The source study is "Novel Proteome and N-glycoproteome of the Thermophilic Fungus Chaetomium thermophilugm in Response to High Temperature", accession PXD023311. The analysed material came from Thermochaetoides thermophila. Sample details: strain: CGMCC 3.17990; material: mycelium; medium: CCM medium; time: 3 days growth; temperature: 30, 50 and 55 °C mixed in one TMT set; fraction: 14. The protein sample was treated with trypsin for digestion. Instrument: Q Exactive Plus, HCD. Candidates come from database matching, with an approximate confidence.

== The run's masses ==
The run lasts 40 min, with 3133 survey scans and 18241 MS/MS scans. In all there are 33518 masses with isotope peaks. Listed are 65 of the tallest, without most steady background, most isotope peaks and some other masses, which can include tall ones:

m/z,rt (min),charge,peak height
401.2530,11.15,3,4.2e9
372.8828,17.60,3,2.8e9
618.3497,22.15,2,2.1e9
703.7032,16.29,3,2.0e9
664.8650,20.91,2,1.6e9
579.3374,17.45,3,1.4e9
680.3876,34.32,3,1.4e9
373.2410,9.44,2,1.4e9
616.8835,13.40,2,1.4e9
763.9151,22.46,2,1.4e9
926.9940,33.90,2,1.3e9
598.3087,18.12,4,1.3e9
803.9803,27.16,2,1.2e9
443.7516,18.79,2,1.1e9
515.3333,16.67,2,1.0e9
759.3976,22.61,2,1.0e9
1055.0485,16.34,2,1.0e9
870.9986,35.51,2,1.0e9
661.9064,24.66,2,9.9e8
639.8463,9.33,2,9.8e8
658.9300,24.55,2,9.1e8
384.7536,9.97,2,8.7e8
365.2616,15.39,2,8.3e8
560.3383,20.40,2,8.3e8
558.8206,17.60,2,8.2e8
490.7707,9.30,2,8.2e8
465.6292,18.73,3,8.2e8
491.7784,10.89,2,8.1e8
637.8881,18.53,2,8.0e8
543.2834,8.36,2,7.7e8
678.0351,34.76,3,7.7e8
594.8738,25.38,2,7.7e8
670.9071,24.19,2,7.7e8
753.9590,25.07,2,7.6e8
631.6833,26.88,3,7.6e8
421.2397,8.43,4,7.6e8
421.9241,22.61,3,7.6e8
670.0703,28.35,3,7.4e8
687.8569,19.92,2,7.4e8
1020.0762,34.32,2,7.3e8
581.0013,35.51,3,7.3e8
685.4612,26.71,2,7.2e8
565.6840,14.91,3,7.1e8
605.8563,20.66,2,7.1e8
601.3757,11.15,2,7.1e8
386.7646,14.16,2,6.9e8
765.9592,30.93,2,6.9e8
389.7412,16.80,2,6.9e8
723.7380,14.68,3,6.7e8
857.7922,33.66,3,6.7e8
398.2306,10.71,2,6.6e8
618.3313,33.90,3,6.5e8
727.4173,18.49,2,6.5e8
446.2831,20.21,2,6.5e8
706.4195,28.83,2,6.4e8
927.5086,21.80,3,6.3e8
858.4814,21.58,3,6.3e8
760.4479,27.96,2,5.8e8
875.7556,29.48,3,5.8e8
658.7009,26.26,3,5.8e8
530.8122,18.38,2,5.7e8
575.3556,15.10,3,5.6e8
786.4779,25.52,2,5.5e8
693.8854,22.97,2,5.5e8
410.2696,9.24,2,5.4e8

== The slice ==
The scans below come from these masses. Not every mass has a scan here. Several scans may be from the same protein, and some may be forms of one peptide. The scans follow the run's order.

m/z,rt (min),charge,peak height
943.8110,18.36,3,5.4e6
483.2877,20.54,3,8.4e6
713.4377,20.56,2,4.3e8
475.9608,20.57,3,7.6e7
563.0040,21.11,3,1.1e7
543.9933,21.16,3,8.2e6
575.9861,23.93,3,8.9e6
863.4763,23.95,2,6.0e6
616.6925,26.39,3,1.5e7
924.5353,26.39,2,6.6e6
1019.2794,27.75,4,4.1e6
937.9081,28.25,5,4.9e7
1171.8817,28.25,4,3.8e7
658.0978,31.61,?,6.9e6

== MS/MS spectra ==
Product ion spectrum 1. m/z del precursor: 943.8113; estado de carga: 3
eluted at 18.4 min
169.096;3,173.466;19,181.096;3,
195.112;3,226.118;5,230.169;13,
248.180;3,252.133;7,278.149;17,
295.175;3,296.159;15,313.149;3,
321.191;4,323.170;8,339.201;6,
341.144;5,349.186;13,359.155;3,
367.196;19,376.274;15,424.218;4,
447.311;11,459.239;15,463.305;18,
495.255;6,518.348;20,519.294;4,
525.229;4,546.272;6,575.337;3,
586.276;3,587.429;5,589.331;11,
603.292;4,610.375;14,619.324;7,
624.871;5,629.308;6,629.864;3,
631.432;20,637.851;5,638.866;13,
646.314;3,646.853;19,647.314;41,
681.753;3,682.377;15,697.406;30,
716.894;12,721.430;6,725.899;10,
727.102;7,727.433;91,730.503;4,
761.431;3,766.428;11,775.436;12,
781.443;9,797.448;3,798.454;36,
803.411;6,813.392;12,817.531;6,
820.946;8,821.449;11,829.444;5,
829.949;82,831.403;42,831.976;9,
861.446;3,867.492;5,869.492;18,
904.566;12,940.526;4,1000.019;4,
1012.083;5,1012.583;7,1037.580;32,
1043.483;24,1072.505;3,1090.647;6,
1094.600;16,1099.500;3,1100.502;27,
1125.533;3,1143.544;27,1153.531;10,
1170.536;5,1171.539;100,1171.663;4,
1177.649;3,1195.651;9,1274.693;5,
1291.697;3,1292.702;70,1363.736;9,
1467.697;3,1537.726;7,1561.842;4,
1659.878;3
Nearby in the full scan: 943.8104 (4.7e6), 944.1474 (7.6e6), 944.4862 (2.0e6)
Assignments: y1 +K[+229.1629] (376.274), y2 +S (463.305), y3 +F (610.375), y4 +S (697.406), y5 +T (798.454), y6 +A (869.492), y7 +A (940.526), y8 +P (1037.580), y8 2+ (519.294), y9 +G (1094.600), y10 +T (1195.651), y11 +P (1292.702), y11 2+ (646.853), y12 +A (1363.736), y12 2+ (682.377), y14 +PT (1561.842), y15 2+ +P (829.949), y19 2+ (1000.019), b2 +[+229.1629]-ND (459.239), b3 +S (546.272), b4 +T (647.314), b6 +PS (831.403), b8 +PN[+0.9840] (1043.483), b9 +G (1100.502), b10 +A (1171.539), b14 (1537.726), y11-H2O (1274.693), y11-H2O 2+ (637.851), y15-H2O 2+ (820.946), b4-H2O (629.308), b6-H2O (813.392), b10-H2O (1153.531), a4 (619.324), a6 (803.411), a9 (1072.505), a10 (1143.544), internal AP (169.096), internal PP (195.112), internal GAP (226.118), internal PPT-H2O (278.149), internal PPT (296.159), internal GAPP (323.170), internal PN[+0.9840]GA (341.144), internal APPT (367.196), internal PTGPA (424.218), internal PTGPAA (495.255), internal PSPN[+0.9840]GA (525.229), cleaved tag (230.169), y15-H2O 2+ isotope (821.449)
Assignment: [+229.1629]-NDSTPSPN[+0.9840]GAPPTAPTGPAATSFSK[+229.1629] (confident)
From: RRM domain-containing protein (CTHT_0071590, G0SFP4, Chaetomium thermophilum)

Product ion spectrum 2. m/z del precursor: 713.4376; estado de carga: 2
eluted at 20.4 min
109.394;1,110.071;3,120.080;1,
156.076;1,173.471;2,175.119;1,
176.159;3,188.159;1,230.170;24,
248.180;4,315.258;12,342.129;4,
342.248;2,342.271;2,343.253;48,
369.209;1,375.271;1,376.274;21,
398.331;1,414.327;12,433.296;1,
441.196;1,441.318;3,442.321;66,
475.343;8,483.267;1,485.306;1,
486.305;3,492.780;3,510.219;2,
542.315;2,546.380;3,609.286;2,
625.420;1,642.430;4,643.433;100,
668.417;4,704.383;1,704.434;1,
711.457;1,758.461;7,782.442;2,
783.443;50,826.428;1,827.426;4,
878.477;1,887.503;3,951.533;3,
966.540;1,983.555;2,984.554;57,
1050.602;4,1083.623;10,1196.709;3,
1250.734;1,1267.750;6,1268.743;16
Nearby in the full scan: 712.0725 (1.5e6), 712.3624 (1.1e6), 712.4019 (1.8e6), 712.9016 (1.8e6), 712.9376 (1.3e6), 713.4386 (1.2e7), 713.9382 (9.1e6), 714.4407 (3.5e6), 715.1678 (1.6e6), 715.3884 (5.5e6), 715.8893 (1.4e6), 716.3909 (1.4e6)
Assignments: y1 +K[+229.1629] (376.274), y2 +V (475.343), y3 +A (546.380), y4 +P (643.433), y5 +D (758.461), y6 +E (887.503), y7 +P (984.554), y7 2+ (492.780), y8 +V (1083.623), y8 2+ (542.315), b1 +[+229.1629]-L (343.253), b2 +V (442.321), b4 +PE (668.417), b5 +D (783.443), b7 +PA (951.533), b8 +V (1050.602), y4-H2O (625.420), y7-H2O (966.540), a1 (315.258), a2 (414.327), p-H2O 2+ (704.434), internal PED (342.129), internal VPED (441.196), internal PEDPA (510.219), internal PEDPAV (609.286), cleaved tag (230.170)
Assignment: [+229.1629]-LVPEDPAVK[+229.1629] (confident)
From: peptidylprolyl isomerase (CTHT_0046150, G0S9J9, Chaetomium thermophilum)

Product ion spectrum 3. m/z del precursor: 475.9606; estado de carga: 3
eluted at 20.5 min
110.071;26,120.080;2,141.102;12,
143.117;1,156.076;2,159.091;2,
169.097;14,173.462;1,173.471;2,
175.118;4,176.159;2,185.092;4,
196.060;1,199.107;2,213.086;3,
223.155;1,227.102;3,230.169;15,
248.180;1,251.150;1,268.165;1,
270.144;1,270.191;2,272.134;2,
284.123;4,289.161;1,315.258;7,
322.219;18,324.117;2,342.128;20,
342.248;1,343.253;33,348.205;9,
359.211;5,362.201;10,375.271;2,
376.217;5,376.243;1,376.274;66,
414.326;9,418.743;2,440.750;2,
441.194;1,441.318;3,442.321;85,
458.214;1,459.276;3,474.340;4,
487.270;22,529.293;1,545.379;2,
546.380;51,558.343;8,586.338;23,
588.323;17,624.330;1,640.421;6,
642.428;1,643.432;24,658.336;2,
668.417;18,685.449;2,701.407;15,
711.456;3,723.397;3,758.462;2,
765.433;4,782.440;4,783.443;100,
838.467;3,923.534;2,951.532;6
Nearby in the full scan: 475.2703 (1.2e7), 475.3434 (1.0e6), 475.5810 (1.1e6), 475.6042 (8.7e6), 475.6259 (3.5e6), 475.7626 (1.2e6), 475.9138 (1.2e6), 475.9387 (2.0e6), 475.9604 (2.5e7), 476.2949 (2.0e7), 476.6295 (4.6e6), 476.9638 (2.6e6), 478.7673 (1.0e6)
The same neutral mass as scan 2, at another charge and at about the same time. Shared peaks include scan 2's b2, b4, b5, b7, y1, y3, y4 and y5.
Assignments: y1 +K[+229.1629] (376.274), y3 +AV (546.380), y4 +P (643.432), y4 2+ (322.219), y5 +D (758.462), b1 +[+229.1629]-L (343.253), b2 +V (442.321), b4 +PE (668.417), b5 +D (783.443), b7 +PA (951.532), b5-H2O (765.433), a1 (315.258), a2 (414.326), a4 (640.421), a7 (923.534), internal PA-CO (141.102), internal PA (169.097), internal DP-CO (185.092), internal PE-CO (199.107), internal DP (213.086), internal PE (227.102), internal PAV (268.165), internal DPA (284.123), internal PED-H2O (324.117), internal PED (342.128), internal VPED (441.194), cleaved tag (230.169)
Assignment: [+229.1629]-LVPEDPAVK[+229.1629] (confident)
From: peptidylprolyl isomerase (CTHT_0046150, G0S9J9, Chaetomium thermophilum)
Likely co-fragmented peptide: [+229.1629]-EQVHLLWNR, 3+, precursor 475.27. Ions: y1 (175.118), y2 (289.161), b2 (487.270), b3 (586.338), y4 (588.323), y5 (701.407), b4 (723.397), y6 (838.467)

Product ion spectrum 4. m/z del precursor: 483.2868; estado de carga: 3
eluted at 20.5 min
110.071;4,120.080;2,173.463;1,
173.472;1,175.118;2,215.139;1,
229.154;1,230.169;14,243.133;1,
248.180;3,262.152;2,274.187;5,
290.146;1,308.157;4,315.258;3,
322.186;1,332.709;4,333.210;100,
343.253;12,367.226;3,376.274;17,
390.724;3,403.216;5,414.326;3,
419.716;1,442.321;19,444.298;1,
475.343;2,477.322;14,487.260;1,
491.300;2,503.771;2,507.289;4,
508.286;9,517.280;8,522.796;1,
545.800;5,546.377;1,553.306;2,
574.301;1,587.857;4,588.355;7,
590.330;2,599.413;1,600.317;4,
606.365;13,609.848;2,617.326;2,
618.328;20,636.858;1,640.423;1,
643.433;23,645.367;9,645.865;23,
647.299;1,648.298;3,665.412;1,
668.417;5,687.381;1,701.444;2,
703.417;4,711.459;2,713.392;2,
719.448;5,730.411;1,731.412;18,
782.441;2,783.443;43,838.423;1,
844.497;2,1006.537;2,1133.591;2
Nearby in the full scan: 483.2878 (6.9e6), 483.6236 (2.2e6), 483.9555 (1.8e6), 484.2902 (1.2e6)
Assignments: none
Assignment: no confident match

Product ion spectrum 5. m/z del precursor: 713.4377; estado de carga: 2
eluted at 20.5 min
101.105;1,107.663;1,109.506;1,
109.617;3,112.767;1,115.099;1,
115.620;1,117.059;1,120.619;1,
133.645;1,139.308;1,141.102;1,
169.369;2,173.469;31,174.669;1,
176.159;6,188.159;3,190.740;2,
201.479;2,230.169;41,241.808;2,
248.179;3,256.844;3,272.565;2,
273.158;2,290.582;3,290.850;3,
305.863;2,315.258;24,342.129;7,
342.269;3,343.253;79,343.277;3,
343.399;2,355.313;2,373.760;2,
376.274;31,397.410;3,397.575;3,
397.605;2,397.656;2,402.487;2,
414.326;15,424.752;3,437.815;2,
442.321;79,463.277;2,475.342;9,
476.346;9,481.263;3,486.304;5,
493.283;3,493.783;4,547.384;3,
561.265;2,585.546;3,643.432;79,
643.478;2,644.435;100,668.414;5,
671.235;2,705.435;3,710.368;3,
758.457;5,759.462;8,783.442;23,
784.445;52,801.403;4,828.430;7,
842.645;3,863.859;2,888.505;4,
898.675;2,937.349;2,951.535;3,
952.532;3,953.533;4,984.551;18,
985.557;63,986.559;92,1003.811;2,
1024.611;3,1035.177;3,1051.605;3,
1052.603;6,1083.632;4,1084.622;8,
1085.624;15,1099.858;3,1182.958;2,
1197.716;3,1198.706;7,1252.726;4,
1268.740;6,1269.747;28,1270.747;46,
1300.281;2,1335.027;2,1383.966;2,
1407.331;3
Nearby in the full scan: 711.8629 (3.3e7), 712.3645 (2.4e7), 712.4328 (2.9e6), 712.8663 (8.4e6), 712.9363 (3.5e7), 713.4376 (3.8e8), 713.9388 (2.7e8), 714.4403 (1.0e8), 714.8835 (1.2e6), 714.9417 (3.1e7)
Same precursor as scan 2 and at about the same time. The peaks in common include scan 2's b4, b5, b7, y1, y2, y4, y5 and y7.
Assignments: y1 +K[+229.1629] (376.274), y2 +V (475.342), y4 +PA (643.432), y5 +D (758.457), y7 +PE (984.551), b1 +[+229.1629]-L (343.253), b2 +V (442.321), b4 +PE (668.414), b5 +D (783.442), b7 +PA (951.535), a1 (315.258), a2 (414.326), internal PED (342.129), cleaved tag (230.169), b7 isotope (952.532)
Assignment: [+229.1629]-LVPEDPAVK[+229.1629] (confident)
From: peptidylprolyl isomerase (CTHT_0046150, G0S9J9, Chaetomium thermophilum)

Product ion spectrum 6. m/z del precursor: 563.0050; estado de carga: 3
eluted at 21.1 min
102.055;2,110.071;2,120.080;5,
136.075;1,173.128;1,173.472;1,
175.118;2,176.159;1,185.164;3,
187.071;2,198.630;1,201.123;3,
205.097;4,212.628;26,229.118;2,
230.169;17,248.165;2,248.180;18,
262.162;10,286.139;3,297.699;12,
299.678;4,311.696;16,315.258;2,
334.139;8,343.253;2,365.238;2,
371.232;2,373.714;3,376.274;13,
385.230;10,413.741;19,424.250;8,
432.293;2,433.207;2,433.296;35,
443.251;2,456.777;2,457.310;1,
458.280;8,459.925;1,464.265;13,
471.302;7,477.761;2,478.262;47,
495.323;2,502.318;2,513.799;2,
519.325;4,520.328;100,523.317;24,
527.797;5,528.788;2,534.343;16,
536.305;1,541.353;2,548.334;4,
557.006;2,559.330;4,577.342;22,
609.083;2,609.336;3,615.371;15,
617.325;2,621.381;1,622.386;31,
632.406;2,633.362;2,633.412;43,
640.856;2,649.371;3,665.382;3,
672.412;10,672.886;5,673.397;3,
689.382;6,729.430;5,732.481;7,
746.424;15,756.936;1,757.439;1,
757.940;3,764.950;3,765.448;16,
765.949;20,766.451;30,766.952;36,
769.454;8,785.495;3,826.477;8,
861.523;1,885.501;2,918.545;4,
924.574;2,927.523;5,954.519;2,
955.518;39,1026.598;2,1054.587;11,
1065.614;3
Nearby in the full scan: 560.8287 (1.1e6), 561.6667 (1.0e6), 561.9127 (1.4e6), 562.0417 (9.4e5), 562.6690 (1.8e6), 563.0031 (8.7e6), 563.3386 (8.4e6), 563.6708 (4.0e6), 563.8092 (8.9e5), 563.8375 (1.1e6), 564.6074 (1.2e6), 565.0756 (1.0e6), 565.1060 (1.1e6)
Assignments: y1 +K[+229.1629] (376.274), y2 +G (433.296), y3 +S (520.328), y4 +I (633.412), y5 +V (732.481), y6 +E (861.523), y7 +G (918.545), y8 +F (1065.614), b1 +[+229.1629]-H[+57.0215] (424.250), b1 2+ (212.628), b2 +V (523.317), b2 2+ (262.162), b3 +V (622.386), b3 2+ (311.696), b4 +F (769.454), b4 2+ (385.230), b5 +G (826.477), b5 2+ (413.741), b6 +E (955.518), b6 2+ (478.262), b7 +V (1054.587), b7 2+ (527.797), y3-H2O (502.318), a2 (495.323), a6 (927.523), a7 (1026.598), internal IS-CO (173.128), internal GE (187.071), internal IS (201.123), internal FG (205.097), internal EV (229.118), internal GEV (286.139), internal FGE (334.139), internal VFGE (433.207), imm E (102.055), imm H (110.071), imm F (120.080), cleaved tag (230.169)
Assignment: [+229.1629]-H[+57.0215]VVFGEVISGK[+229.1629] (probable)
From: peptidylprolyl isomerase (CTHT_0046150, G0S9J9, Chaetomium thermophilum)

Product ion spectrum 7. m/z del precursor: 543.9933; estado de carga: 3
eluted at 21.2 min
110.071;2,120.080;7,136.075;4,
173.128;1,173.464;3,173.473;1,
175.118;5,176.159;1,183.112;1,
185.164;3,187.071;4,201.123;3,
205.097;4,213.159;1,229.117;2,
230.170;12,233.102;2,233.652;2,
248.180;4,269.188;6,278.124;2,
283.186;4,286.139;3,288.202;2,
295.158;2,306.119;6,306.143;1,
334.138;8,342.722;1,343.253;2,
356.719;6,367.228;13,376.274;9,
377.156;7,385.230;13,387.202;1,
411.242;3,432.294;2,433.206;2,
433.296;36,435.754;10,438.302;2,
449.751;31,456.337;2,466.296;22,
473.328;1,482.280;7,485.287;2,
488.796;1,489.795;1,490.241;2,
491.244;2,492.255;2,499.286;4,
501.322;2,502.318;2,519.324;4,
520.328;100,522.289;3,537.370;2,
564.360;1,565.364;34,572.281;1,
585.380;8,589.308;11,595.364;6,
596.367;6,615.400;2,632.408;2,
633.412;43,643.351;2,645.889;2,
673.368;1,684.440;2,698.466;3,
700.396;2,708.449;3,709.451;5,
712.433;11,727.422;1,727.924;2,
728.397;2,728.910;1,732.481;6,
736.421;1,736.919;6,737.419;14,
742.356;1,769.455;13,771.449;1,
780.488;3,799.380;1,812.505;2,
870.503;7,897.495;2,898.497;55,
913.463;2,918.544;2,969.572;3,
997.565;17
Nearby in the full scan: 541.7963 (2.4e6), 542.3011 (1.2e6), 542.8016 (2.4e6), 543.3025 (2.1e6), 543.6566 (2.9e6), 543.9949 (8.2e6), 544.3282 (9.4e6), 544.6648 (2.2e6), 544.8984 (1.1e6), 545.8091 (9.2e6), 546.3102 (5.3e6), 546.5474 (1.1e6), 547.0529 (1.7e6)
Against scan 6, the neutral mass is about 57.04 Da lighter. The peaks in common include that scan's y1, y2, y3, y4, y5 and y7. Shifted by that mass, divided by the ion's charge: scan 6's b2 2+ to 233.652, b3 to 565.364, b3 2+ to 283.186, b4 to 712.433, b4 2+ to 356.719.
Assignments: y1 +K[+229.1629] (376.274), y2 +G (433.296), y3 +S (520.328), y4 +I (633.412), y5 +V (732.481), y7 +GE (918.544), b1 +[+229.1629]-H (367.228), b2 +V (466.296), b2 2+ (233.652), b3 +V (565.364), b3 2+ (283.186), b4 +F (712.433), b4 2+ (356.719), b5 +G (769.455), b5 2+ (385.230), b6 +E (898.497), b6 2+ (449.751), b7 +V (997.565), b7 2+ (499.286), y3-H2O (502.318), y4-H2O (615.400), a2 (438.302), a3 (537.370), a4 (684.440), a6 (870.503), a7 (969.572), internal IS-CO (173.128), internal IS-H2O (183.112), internal VI-CO (185.164), internal GE (187.071), internal IS (201.123), internal FG (205.097), internal VI (213.159), internal EV (229.117), internal GEV (286.139), internal FGE (334.138), internal VFGE (433.206), imm H (110.071), imm F (120.080), cleaved tag (230.170)
Assignment: [+229.1629]-HVVFGEVISGK[+229.1629] (confident)
From: peptidylprolyl isomerase (CTHT_0046150, G0S9J9, Chaetomium thermophilum)
Likely co-fragmented peptide: [+229.1629]-LLEINARPPGYR, 3+, precursor 543.32. Ions: y1 (175.118), b2 (456.337), y4 (492.255), b3 (585.380), y5 (589.308), b4 (698.466), b5 (812.505)

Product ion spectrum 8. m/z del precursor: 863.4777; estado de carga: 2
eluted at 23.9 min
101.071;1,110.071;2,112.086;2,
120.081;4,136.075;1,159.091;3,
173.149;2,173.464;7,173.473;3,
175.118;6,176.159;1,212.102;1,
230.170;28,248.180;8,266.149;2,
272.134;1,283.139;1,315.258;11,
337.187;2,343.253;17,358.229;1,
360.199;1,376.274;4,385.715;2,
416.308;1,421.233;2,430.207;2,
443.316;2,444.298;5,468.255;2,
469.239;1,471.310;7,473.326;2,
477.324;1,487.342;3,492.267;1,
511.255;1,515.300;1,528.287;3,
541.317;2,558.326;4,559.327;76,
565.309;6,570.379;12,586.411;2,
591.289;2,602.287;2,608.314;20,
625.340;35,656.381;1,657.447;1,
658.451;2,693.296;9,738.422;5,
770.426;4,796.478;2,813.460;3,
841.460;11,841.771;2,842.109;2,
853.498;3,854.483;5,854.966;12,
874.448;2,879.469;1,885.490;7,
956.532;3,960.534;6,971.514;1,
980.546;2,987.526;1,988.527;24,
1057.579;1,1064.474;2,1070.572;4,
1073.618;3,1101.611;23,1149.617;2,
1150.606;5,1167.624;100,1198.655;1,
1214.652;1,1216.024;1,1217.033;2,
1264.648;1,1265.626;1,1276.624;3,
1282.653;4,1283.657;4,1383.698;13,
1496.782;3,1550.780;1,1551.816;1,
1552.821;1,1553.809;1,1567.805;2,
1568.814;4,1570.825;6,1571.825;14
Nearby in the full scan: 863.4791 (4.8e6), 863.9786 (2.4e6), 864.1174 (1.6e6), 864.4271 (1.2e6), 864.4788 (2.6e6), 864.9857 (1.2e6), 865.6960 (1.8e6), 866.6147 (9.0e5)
Assignments: y1 +R (175.118), y3 +AN (360.199), y5 +PA (528.287), y6 +P (625.340), y7 +I (738.422), y8 +F (885.490), y9 +A (956.532), y10 +N (1070.572), y11 +P (1167.624), y12 +D (1282.653), y13 +T (1383.698), b1 +[+229.1629]-I (343.253), b2 +T (444.298), b3 +D (559.327), b4 +P (656.381), b5 +N (770.426), b6 +A (841.460), b7 +F (988.527), b8 +I (1101.611), b9 +P (1198.655), y2-NH3 (272.134), y6-NH3 (608.314), y11-NH3 (1150.606), y12-H2O (1264.648), y12-NH3 (1265.626), b3-H2O (541.317), a1 (315.258), a2 (416.308), a6 (813.460), a7 (960.534), a8 (1073.618), p-NH3 2+ (854.966), internal PN (212.102), internal PPA (266.149), internal PNA (283.139), internal PPAA (337.187), internal PNAF (430.207), imm R-NH3 (112.086), imm F (120.081), cleaved tag (230.170), y12 isotope (1283.657)
Assignment: [+229.1629]-ITDPNAFIPPAANR (confident)
From: RRM domain-containing protein (CTHT_0071590, G0SFP4, Chaetomium thermophilum)

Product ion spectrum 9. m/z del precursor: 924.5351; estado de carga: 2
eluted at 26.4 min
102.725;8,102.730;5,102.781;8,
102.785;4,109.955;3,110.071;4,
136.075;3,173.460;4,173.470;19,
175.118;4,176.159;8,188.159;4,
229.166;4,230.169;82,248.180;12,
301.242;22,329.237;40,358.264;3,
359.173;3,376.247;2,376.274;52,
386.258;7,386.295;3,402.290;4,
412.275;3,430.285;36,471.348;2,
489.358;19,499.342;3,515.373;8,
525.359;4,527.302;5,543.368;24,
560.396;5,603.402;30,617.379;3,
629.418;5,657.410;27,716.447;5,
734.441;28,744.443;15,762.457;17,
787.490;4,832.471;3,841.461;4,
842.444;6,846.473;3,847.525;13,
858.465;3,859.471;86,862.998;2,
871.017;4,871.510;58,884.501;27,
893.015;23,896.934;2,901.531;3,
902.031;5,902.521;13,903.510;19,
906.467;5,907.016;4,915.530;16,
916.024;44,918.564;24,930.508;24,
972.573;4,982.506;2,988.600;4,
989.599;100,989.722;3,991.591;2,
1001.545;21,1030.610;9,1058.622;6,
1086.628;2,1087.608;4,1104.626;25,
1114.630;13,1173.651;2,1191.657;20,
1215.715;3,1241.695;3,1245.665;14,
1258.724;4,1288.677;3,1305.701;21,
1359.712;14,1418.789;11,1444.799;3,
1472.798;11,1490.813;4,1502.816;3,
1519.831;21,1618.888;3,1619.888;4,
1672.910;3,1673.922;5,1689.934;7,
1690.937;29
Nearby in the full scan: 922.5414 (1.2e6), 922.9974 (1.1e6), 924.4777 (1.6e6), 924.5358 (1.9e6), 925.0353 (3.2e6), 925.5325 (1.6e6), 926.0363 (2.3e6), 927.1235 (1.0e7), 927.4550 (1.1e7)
Assignments: y1 +K[+229.1629] (376.274), y2 +I (489.358), y3 +N (603.402), y4 +M (734.441), y5 +L (847.525), y6 +A (918.564), y7 +A (989.599), y8 +N[+0.9840] (1104.626), y9 +S (1191.657), y10 +N (1305.701), y11 +L (1418.789), y12 +T (1519.831), b1 +[+229.1629]-V (329.237), b2 +T (430.285), b3 +L (543.368), b4 +N (657.410), b5 +S (744.443), b6 +N[+0.9840] (859.471), b7 +A (930.508), b8 +A (1001.545), b9 +L (1114.630), b10 +M (1245.665), b11 +N (1359.712), b12 +I (1472.798), y1-H2O (358.264), y2-H2O (471.348), y6-NH3 (901.531), y7-NH3 (972.573), y8-NH3 (1087.608), y9-H2O (1173.651), y10-NH3 (1288.677), y12-NH3 (1502.816), b2-H2O (412.275), b3-H2O (525.359), b6-H2O (841.461), b6-NH3 (842.444), a1 (301.242), a2 (402.290), a3 (515.373), a4 (629.418), a5 (716.447), a9 (1086.628), a12 (1444.799), p-H2O 2+ (915.530), p-NH3 2+ (916.024), internal LMN (359.173), cleaved tag (230.169)
Assignment: [+229.1629]-VTLNSN[+0.9840]AALMNIK[+229.1629] (confident)
From: peptidylprolyl isomerase (CTHT_0046150, G0S9J9, Chaetomium thermophilum)

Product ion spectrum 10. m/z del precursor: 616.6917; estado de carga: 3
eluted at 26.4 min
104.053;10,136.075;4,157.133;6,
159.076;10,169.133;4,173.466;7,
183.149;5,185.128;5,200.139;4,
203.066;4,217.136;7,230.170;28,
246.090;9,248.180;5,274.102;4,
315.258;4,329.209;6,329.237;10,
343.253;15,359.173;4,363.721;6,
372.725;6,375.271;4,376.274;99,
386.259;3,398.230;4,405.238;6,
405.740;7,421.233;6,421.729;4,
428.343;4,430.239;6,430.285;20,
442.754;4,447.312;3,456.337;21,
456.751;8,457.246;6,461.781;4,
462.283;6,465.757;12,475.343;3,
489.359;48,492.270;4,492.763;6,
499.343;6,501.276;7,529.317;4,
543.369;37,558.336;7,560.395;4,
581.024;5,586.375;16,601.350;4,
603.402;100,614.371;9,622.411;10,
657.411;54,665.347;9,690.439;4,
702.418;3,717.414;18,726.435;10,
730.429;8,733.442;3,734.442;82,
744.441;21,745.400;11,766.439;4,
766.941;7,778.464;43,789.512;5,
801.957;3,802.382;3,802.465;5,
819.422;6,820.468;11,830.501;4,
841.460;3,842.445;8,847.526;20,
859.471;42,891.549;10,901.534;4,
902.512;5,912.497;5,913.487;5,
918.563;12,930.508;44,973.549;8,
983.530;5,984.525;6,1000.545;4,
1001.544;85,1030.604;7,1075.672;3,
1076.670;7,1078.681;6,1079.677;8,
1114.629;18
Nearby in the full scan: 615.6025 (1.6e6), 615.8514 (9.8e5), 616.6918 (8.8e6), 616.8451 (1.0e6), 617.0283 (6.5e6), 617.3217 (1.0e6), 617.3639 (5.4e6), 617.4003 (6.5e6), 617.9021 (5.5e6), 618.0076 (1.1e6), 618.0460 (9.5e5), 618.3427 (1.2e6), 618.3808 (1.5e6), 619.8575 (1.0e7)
The same neutral mass as scan 9, in a different charge state and at about the same time. Recurring here: scan 9's b8, b9, y1, y2, y3, y4, y5 and y6.
Assignments: y1 +K[+229.1629] (376.274), y2 +I (489.359), y3 +N (603.402), y4 +M (734.442), y5 +L (847.526), y6 +A (918.563), b1 +[+229.1629]-V (329.237), b2 +T (430.285), b3 +L (543.369), b4 +N (657.411), b5 +S (744.441), b6 +N[+0.9840] (859.471), b7 +A (930.508), b8 +A (1001.544), b9 +L (1114.629), y3-NH3 (586.375), y4-NH3 (717.414), y5-NH3 (830.501), y6-NH3 (901.534), b5-H2O (726.435), b6-H2O (841.460), b6-NH3 (842.445), b7-H2O (912.497), b7-NH3 (913.487), b8-H2O (983.530), b8-NH3 (984.525), a7 (902.512), a8 (973.549), internal AL-CO (157.133), internal AL (185.128), internal SN[+0.9840] (203.066), internal MN (246.090), internal SN[+0.9840]A (274.102), internal LMN (359.173), imm M (104.053), cleaved tag (230.170)
Assignment: [+229.1629]-VTLNSN[+0.9840]AALMNIK[+229.1629] (confident)
From: peptidylprolyl isomerase (CTHT_0046150, G0S9J9, Chaetomium thermophilum)

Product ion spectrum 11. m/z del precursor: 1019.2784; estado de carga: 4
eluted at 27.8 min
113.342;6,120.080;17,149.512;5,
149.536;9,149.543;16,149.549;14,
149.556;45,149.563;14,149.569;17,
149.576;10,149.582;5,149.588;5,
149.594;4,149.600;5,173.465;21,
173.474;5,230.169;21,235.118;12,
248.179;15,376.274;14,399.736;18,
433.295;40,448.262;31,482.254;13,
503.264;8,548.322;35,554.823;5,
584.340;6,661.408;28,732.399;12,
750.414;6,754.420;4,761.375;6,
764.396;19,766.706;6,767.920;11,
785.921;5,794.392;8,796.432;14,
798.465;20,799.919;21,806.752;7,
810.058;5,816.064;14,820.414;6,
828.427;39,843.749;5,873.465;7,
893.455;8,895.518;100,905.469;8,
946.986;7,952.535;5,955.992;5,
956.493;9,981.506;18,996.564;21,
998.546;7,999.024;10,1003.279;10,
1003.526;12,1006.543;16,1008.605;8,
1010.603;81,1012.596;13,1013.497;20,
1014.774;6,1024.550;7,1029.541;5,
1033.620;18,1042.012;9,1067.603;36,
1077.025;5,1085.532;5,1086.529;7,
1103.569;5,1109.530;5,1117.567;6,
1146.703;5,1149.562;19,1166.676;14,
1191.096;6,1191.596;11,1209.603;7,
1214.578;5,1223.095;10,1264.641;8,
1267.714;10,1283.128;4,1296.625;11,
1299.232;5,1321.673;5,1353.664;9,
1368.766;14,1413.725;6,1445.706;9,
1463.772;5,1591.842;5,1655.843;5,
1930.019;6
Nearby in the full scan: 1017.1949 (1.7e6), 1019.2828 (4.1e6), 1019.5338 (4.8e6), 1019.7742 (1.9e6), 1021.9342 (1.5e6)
Assignments: y1 +K[+229.1629] (376.274), y2 +G (433.295), y3 +D (548.322), y4 +L (661.408), y5 +H (798.465), y5 2+ (399.736), y6 +P (895.518), y6 2+ (448.262), y7 +T (996.564), y8 +A (1067.603), y9 +V (1166.676), y10 +T (1267.714), y11 +T (1368.766), y15 2+ (952.535), y17 2+ +GS (1024.550), y21 3+ (806.752), b2 +[+229.1629]-HD (482.254), b7 2+ (554.823), b11 2+ (764.396), b12 2+ +A (799.919), b13 +G (1655.843), b13 2+ (828.427), b15 2+ +PG (905.469), b16 2+ +T (955.992), b17 2+ +N[+0.9840] (1013.497), b18 2+ +G (1042.012), b19 2+ +S (1085.532), b20 2+ +Q (1149.562), b20 3+ (766.706), b21 2+ +F (1223.095), b22 2+ +F (1296.625), y23-H2O 2+ (1264.641), y24-H2O 2+ (1321.673), b13-CH4SO (1591.842), b16-H2O 2+ (946.986), b19-NH3 2+ (1077.025), b21-NH3 2+ (1214.578), b25-NH3 2+ (1445.706), p-NH3 4+ (1014.774), internal PH (235.118), imm F (120.080), cleaved tag (230.169), b16 2+ isotope (956.493)
Assignment: [+229.1629]-HDRPFLLSM[+15.9949]ANAGPGTN[+0.9840]GSQFFITTVATPHLDGK[+229.1629] at M+1 (probable)
From: peptidylprolyl isomerase (CTHT_0046150, G0S9J9, Chaetomium thermophilum)

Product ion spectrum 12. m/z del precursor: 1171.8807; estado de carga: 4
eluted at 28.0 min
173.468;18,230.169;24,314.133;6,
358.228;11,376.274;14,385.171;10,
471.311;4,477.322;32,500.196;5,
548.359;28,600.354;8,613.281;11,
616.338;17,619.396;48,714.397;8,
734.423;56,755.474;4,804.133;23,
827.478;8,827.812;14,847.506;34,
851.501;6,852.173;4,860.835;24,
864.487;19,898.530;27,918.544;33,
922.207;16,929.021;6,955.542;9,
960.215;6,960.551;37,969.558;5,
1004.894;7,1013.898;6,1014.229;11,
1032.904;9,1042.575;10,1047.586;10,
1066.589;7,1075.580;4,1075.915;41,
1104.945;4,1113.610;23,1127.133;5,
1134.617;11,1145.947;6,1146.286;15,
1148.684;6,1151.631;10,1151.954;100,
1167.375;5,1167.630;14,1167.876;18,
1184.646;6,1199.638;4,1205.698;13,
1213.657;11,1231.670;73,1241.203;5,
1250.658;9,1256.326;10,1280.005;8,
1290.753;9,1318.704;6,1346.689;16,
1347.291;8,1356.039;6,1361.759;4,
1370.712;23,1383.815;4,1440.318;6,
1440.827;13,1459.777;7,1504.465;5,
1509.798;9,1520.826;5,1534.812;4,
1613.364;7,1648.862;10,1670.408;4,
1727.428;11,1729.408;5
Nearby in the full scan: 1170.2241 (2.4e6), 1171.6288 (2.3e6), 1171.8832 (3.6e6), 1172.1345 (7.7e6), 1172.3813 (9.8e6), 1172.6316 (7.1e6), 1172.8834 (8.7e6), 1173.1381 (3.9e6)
Assignments: y1 +K[+229.1629] (376.274), y2 +T (477.322), y3 +A (548.359), y4 +A (619.396), y5 +D (734.423), y6 +L (847.506), y7 +A (918.544), y8 +E (1047.586), y9 +S (1134.617), y10 +P (1231.670), y10 2+ (616.338), y11 +D (1346.689), y12 +L (1459.777), y27 3+ (1167.630), b1 +[+229.1629]-Q (358.228), b2 +I (471.311), b3 +E (600.354), b4 +N (714.397), b5 +L (827.478), b6 +Q (955.542), b8 +TQ (1184.646), b10 +AD (1370.712), b11 2+ +K[+229.1629] (864.487), b13 2+ +PI (969.558), b15 2+ +K[+229.1629]D (1205.698), b15 3+ (804.133), b16 3+ +A (827.812), b17 2+ +V (1290.753), b17 3+ (860.835), b18 2+ +I (1347.291), b18 3+ (898.530), b19 3+ +A (922.207), b20 2+ +D (1440.318), b20 3+ (960.551), b21 3+ +C[+57.0215] (1013.898), b22 3+ +G (1032.904), b23 2+ +E (1613.364), b23 3+ (1075.915), b24 3+ +L (1113.610), b25 2+ +D (1727.428), b25 3+ (1151.954), b28 3+ +PSE (1256.326), b29 3+ +A (1280.005), b31 3+ +LD (1356.039), y10-H2O (1213.657), p-H2O 4+ (1167.375), internal PSE (314.133), internal PSEA (385.171), internal PSEALD (613.281), cleaved tag (230.169), b21 3+ isotope (1014.229), b20 2+ isotope (1440.827)
Assignment: [+229.1629]-QIENLQTQADK[+229.1629]PIK[+229.1629]DAVIADC[+57.0215]GELDPSEALDAATK[+229.1629] (confident)
From: peptidylprolyl isomerase (CTHT_0046150, G0S9J9, Chaetomium thermophilum)

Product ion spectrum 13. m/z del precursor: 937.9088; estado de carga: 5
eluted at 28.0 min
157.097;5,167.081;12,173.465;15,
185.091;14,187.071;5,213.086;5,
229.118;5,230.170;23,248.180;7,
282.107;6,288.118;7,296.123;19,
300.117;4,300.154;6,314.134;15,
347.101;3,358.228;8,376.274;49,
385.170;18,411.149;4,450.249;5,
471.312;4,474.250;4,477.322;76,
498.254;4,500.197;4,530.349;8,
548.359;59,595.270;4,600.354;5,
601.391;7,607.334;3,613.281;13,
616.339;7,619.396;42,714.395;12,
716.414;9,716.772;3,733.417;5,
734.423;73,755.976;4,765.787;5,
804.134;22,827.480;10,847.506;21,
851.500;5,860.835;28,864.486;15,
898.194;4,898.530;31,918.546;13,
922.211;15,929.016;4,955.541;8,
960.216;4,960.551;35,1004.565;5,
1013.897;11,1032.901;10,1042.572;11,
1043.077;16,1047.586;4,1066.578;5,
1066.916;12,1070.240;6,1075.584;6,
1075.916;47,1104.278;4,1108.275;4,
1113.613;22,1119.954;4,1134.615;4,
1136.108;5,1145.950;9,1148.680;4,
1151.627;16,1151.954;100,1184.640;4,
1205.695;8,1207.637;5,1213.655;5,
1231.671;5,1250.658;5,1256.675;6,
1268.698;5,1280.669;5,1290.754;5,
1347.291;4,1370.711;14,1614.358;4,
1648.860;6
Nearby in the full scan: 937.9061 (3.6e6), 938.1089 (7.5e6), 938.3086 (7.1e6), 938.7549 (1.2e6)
Assignments: y1 +K[+229.1629] (376.274), y2 +T (477.322), y3 +A (548.359), y4 +A (619.396), y5 +D (734.423), y6 +L (847.506), y7 +A (918.546), y8 +E (1047.586), y9 +S (1134.615), y10 +P (1231.671), y10 2+ (616.339), b1 +[+229.1629]-Q (358.228), b2 +I (471.312), b3 +E (600.354), b4 +N (714.395), b5 +L (827.480), b6 +Q (955.541), b8 +TQ (1184.640), b10 +AD (1370.711), b11 2+ +K[+229.1629] (864.486), b14 3+ +PIK[+229.1629] (765.787), b15 2+ +D (1205.695), b15 3+ (804.134), b17 2+ +AV (1290.754), b17 3+ (860.835), b18 2+ +I (1347.291), b18 3+ (898.530), b19 3+ +A (922.211), b20 3+ +D (960.551), b21 3+ +C[+57.0215] (1013.897), b22 3+ +G (1032.901), b23 3+ +E (1075.916), b24 3+ +L (1113.613), b25 3+ +D (1151.954), y3-H2O (530.349), y4-H2O (601.391), y5-H2O (716.414), y10-H2O (1213.655), y10-H2O 2+ (607.334), internal PS-CO (157.097), internal PS-H2O (167.081), internal PS (185.091), internal AD (187.071), internal DP (213.086), internal LD (229.118), internal DPS-H2O (282.107), internal SEA (288.118), internal PSE-H2O (296.123), internal DPS (300.117), internal IAD (300.154), internal PSE (314.134), internal ADC[+57.0215] (347.101), internal PSEA (385.170), internal PSEAL (498.254), internal PSEALD (613.281), cleaved tag (230.170)
Assignment: [+229.1629]-QIENLQTQADK[+229.1629]PIK[+229.1629]DAVIADC[+57.0215]GELDPSEALDAATK[+229.1629] at M+1 (confident)
From: peptidylprolyl isomerase (CTHT_0046150, G0S9J9, Chaetomium thermophilum)

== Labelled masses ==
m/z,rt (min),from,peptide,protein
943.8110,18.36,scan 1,[+229.1629]-NDSTPSPN[+0.9840]GAPPTAPTGPAATSFSK[+229.1629],RRM domain-containing protein (G0SFP4)
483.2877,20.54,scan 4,unlabelled,-
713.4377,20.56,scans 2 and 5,[+229.1629]-LVPEDPAVK[+229.1629],peptidylprolyl isomerase (G0S9J9)
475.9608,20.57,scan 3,[+229.1629]-LVPEDPAVK[+229.1629],peptidylprolyl isomerase (G0S9J9)
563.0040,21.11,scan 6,[+229.1629]-H[+57.0215]VVFGEVISGK[+229.1629],peptidylprolyl isomerase (G0S9J9)
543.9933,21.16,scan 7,[+229.1629]-HVVFGEVISGK[+229.1629],peptidylprolyl isomerase (G0S9J9)
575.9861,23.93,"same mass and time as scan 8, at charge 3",[+229.1629]-ITDPNAFIPPAANR,RRM domain-containing protein (G0SFP4)
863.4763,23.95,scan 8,[+229.1629]-ITDPNAFIPPAANR,RRM domain-containing protein (G0SFP4)
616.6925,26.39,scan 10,[+229.1629]-VTLNSN[+0.9840]AALMNIK[+229.1629],peptidylprolyl isomerase (G0S9J9)
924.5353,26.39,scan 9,[+229.1629]-VTLNSN[+0.9840]AALMNIK[+229.1629],peptidylprolyl isomerase (G0S9J9)
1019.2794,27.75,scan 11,[+229.1629]-HDRPFLLSM[+15.9949]ANAGPGTN[+0.9840]GSQFFITTVATPHLDGK[+229.1629] at M+1,peptidylprolyl isomerase (G0S9J9)
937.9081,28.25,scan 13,[+229.1629]-QIENLQTQADK[+229.1629]PIK[+229.1629]DAVIADC[+57.0215]GELDPSEALDAATK[+229.1629] at M+1,peptidylprolyl isomerase (G0S9J9)
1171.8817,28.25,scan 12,[+229.1629]-QIENLQTQADK[+229.1629]PIK[+229.1629]DAVIADC[+57.0215]GELDPSEALDAATK[+229.1629],peptidylprolyl isomerase (G0S9J9)
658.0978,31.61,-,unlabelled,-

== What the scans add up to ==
- Scans 1 and 8: 2 peptides of RRM domain-containing protein (CTHT_0071590, G0SFP4, Chaetomium thermophilum). These scans cover residues 90-103 and 134-158 of its 306 residues.
- Scans 2, 3, 5, 6, 7, 9, 10, 11, 12 and 13: 5 peptides of peptidylprolyl isomerase (CTHT_0046150, G0S9J9, Chaetomium thermophilum). These scans cover residues 113-157, 162-196, 280-292 and 347-355 of its 382 residues.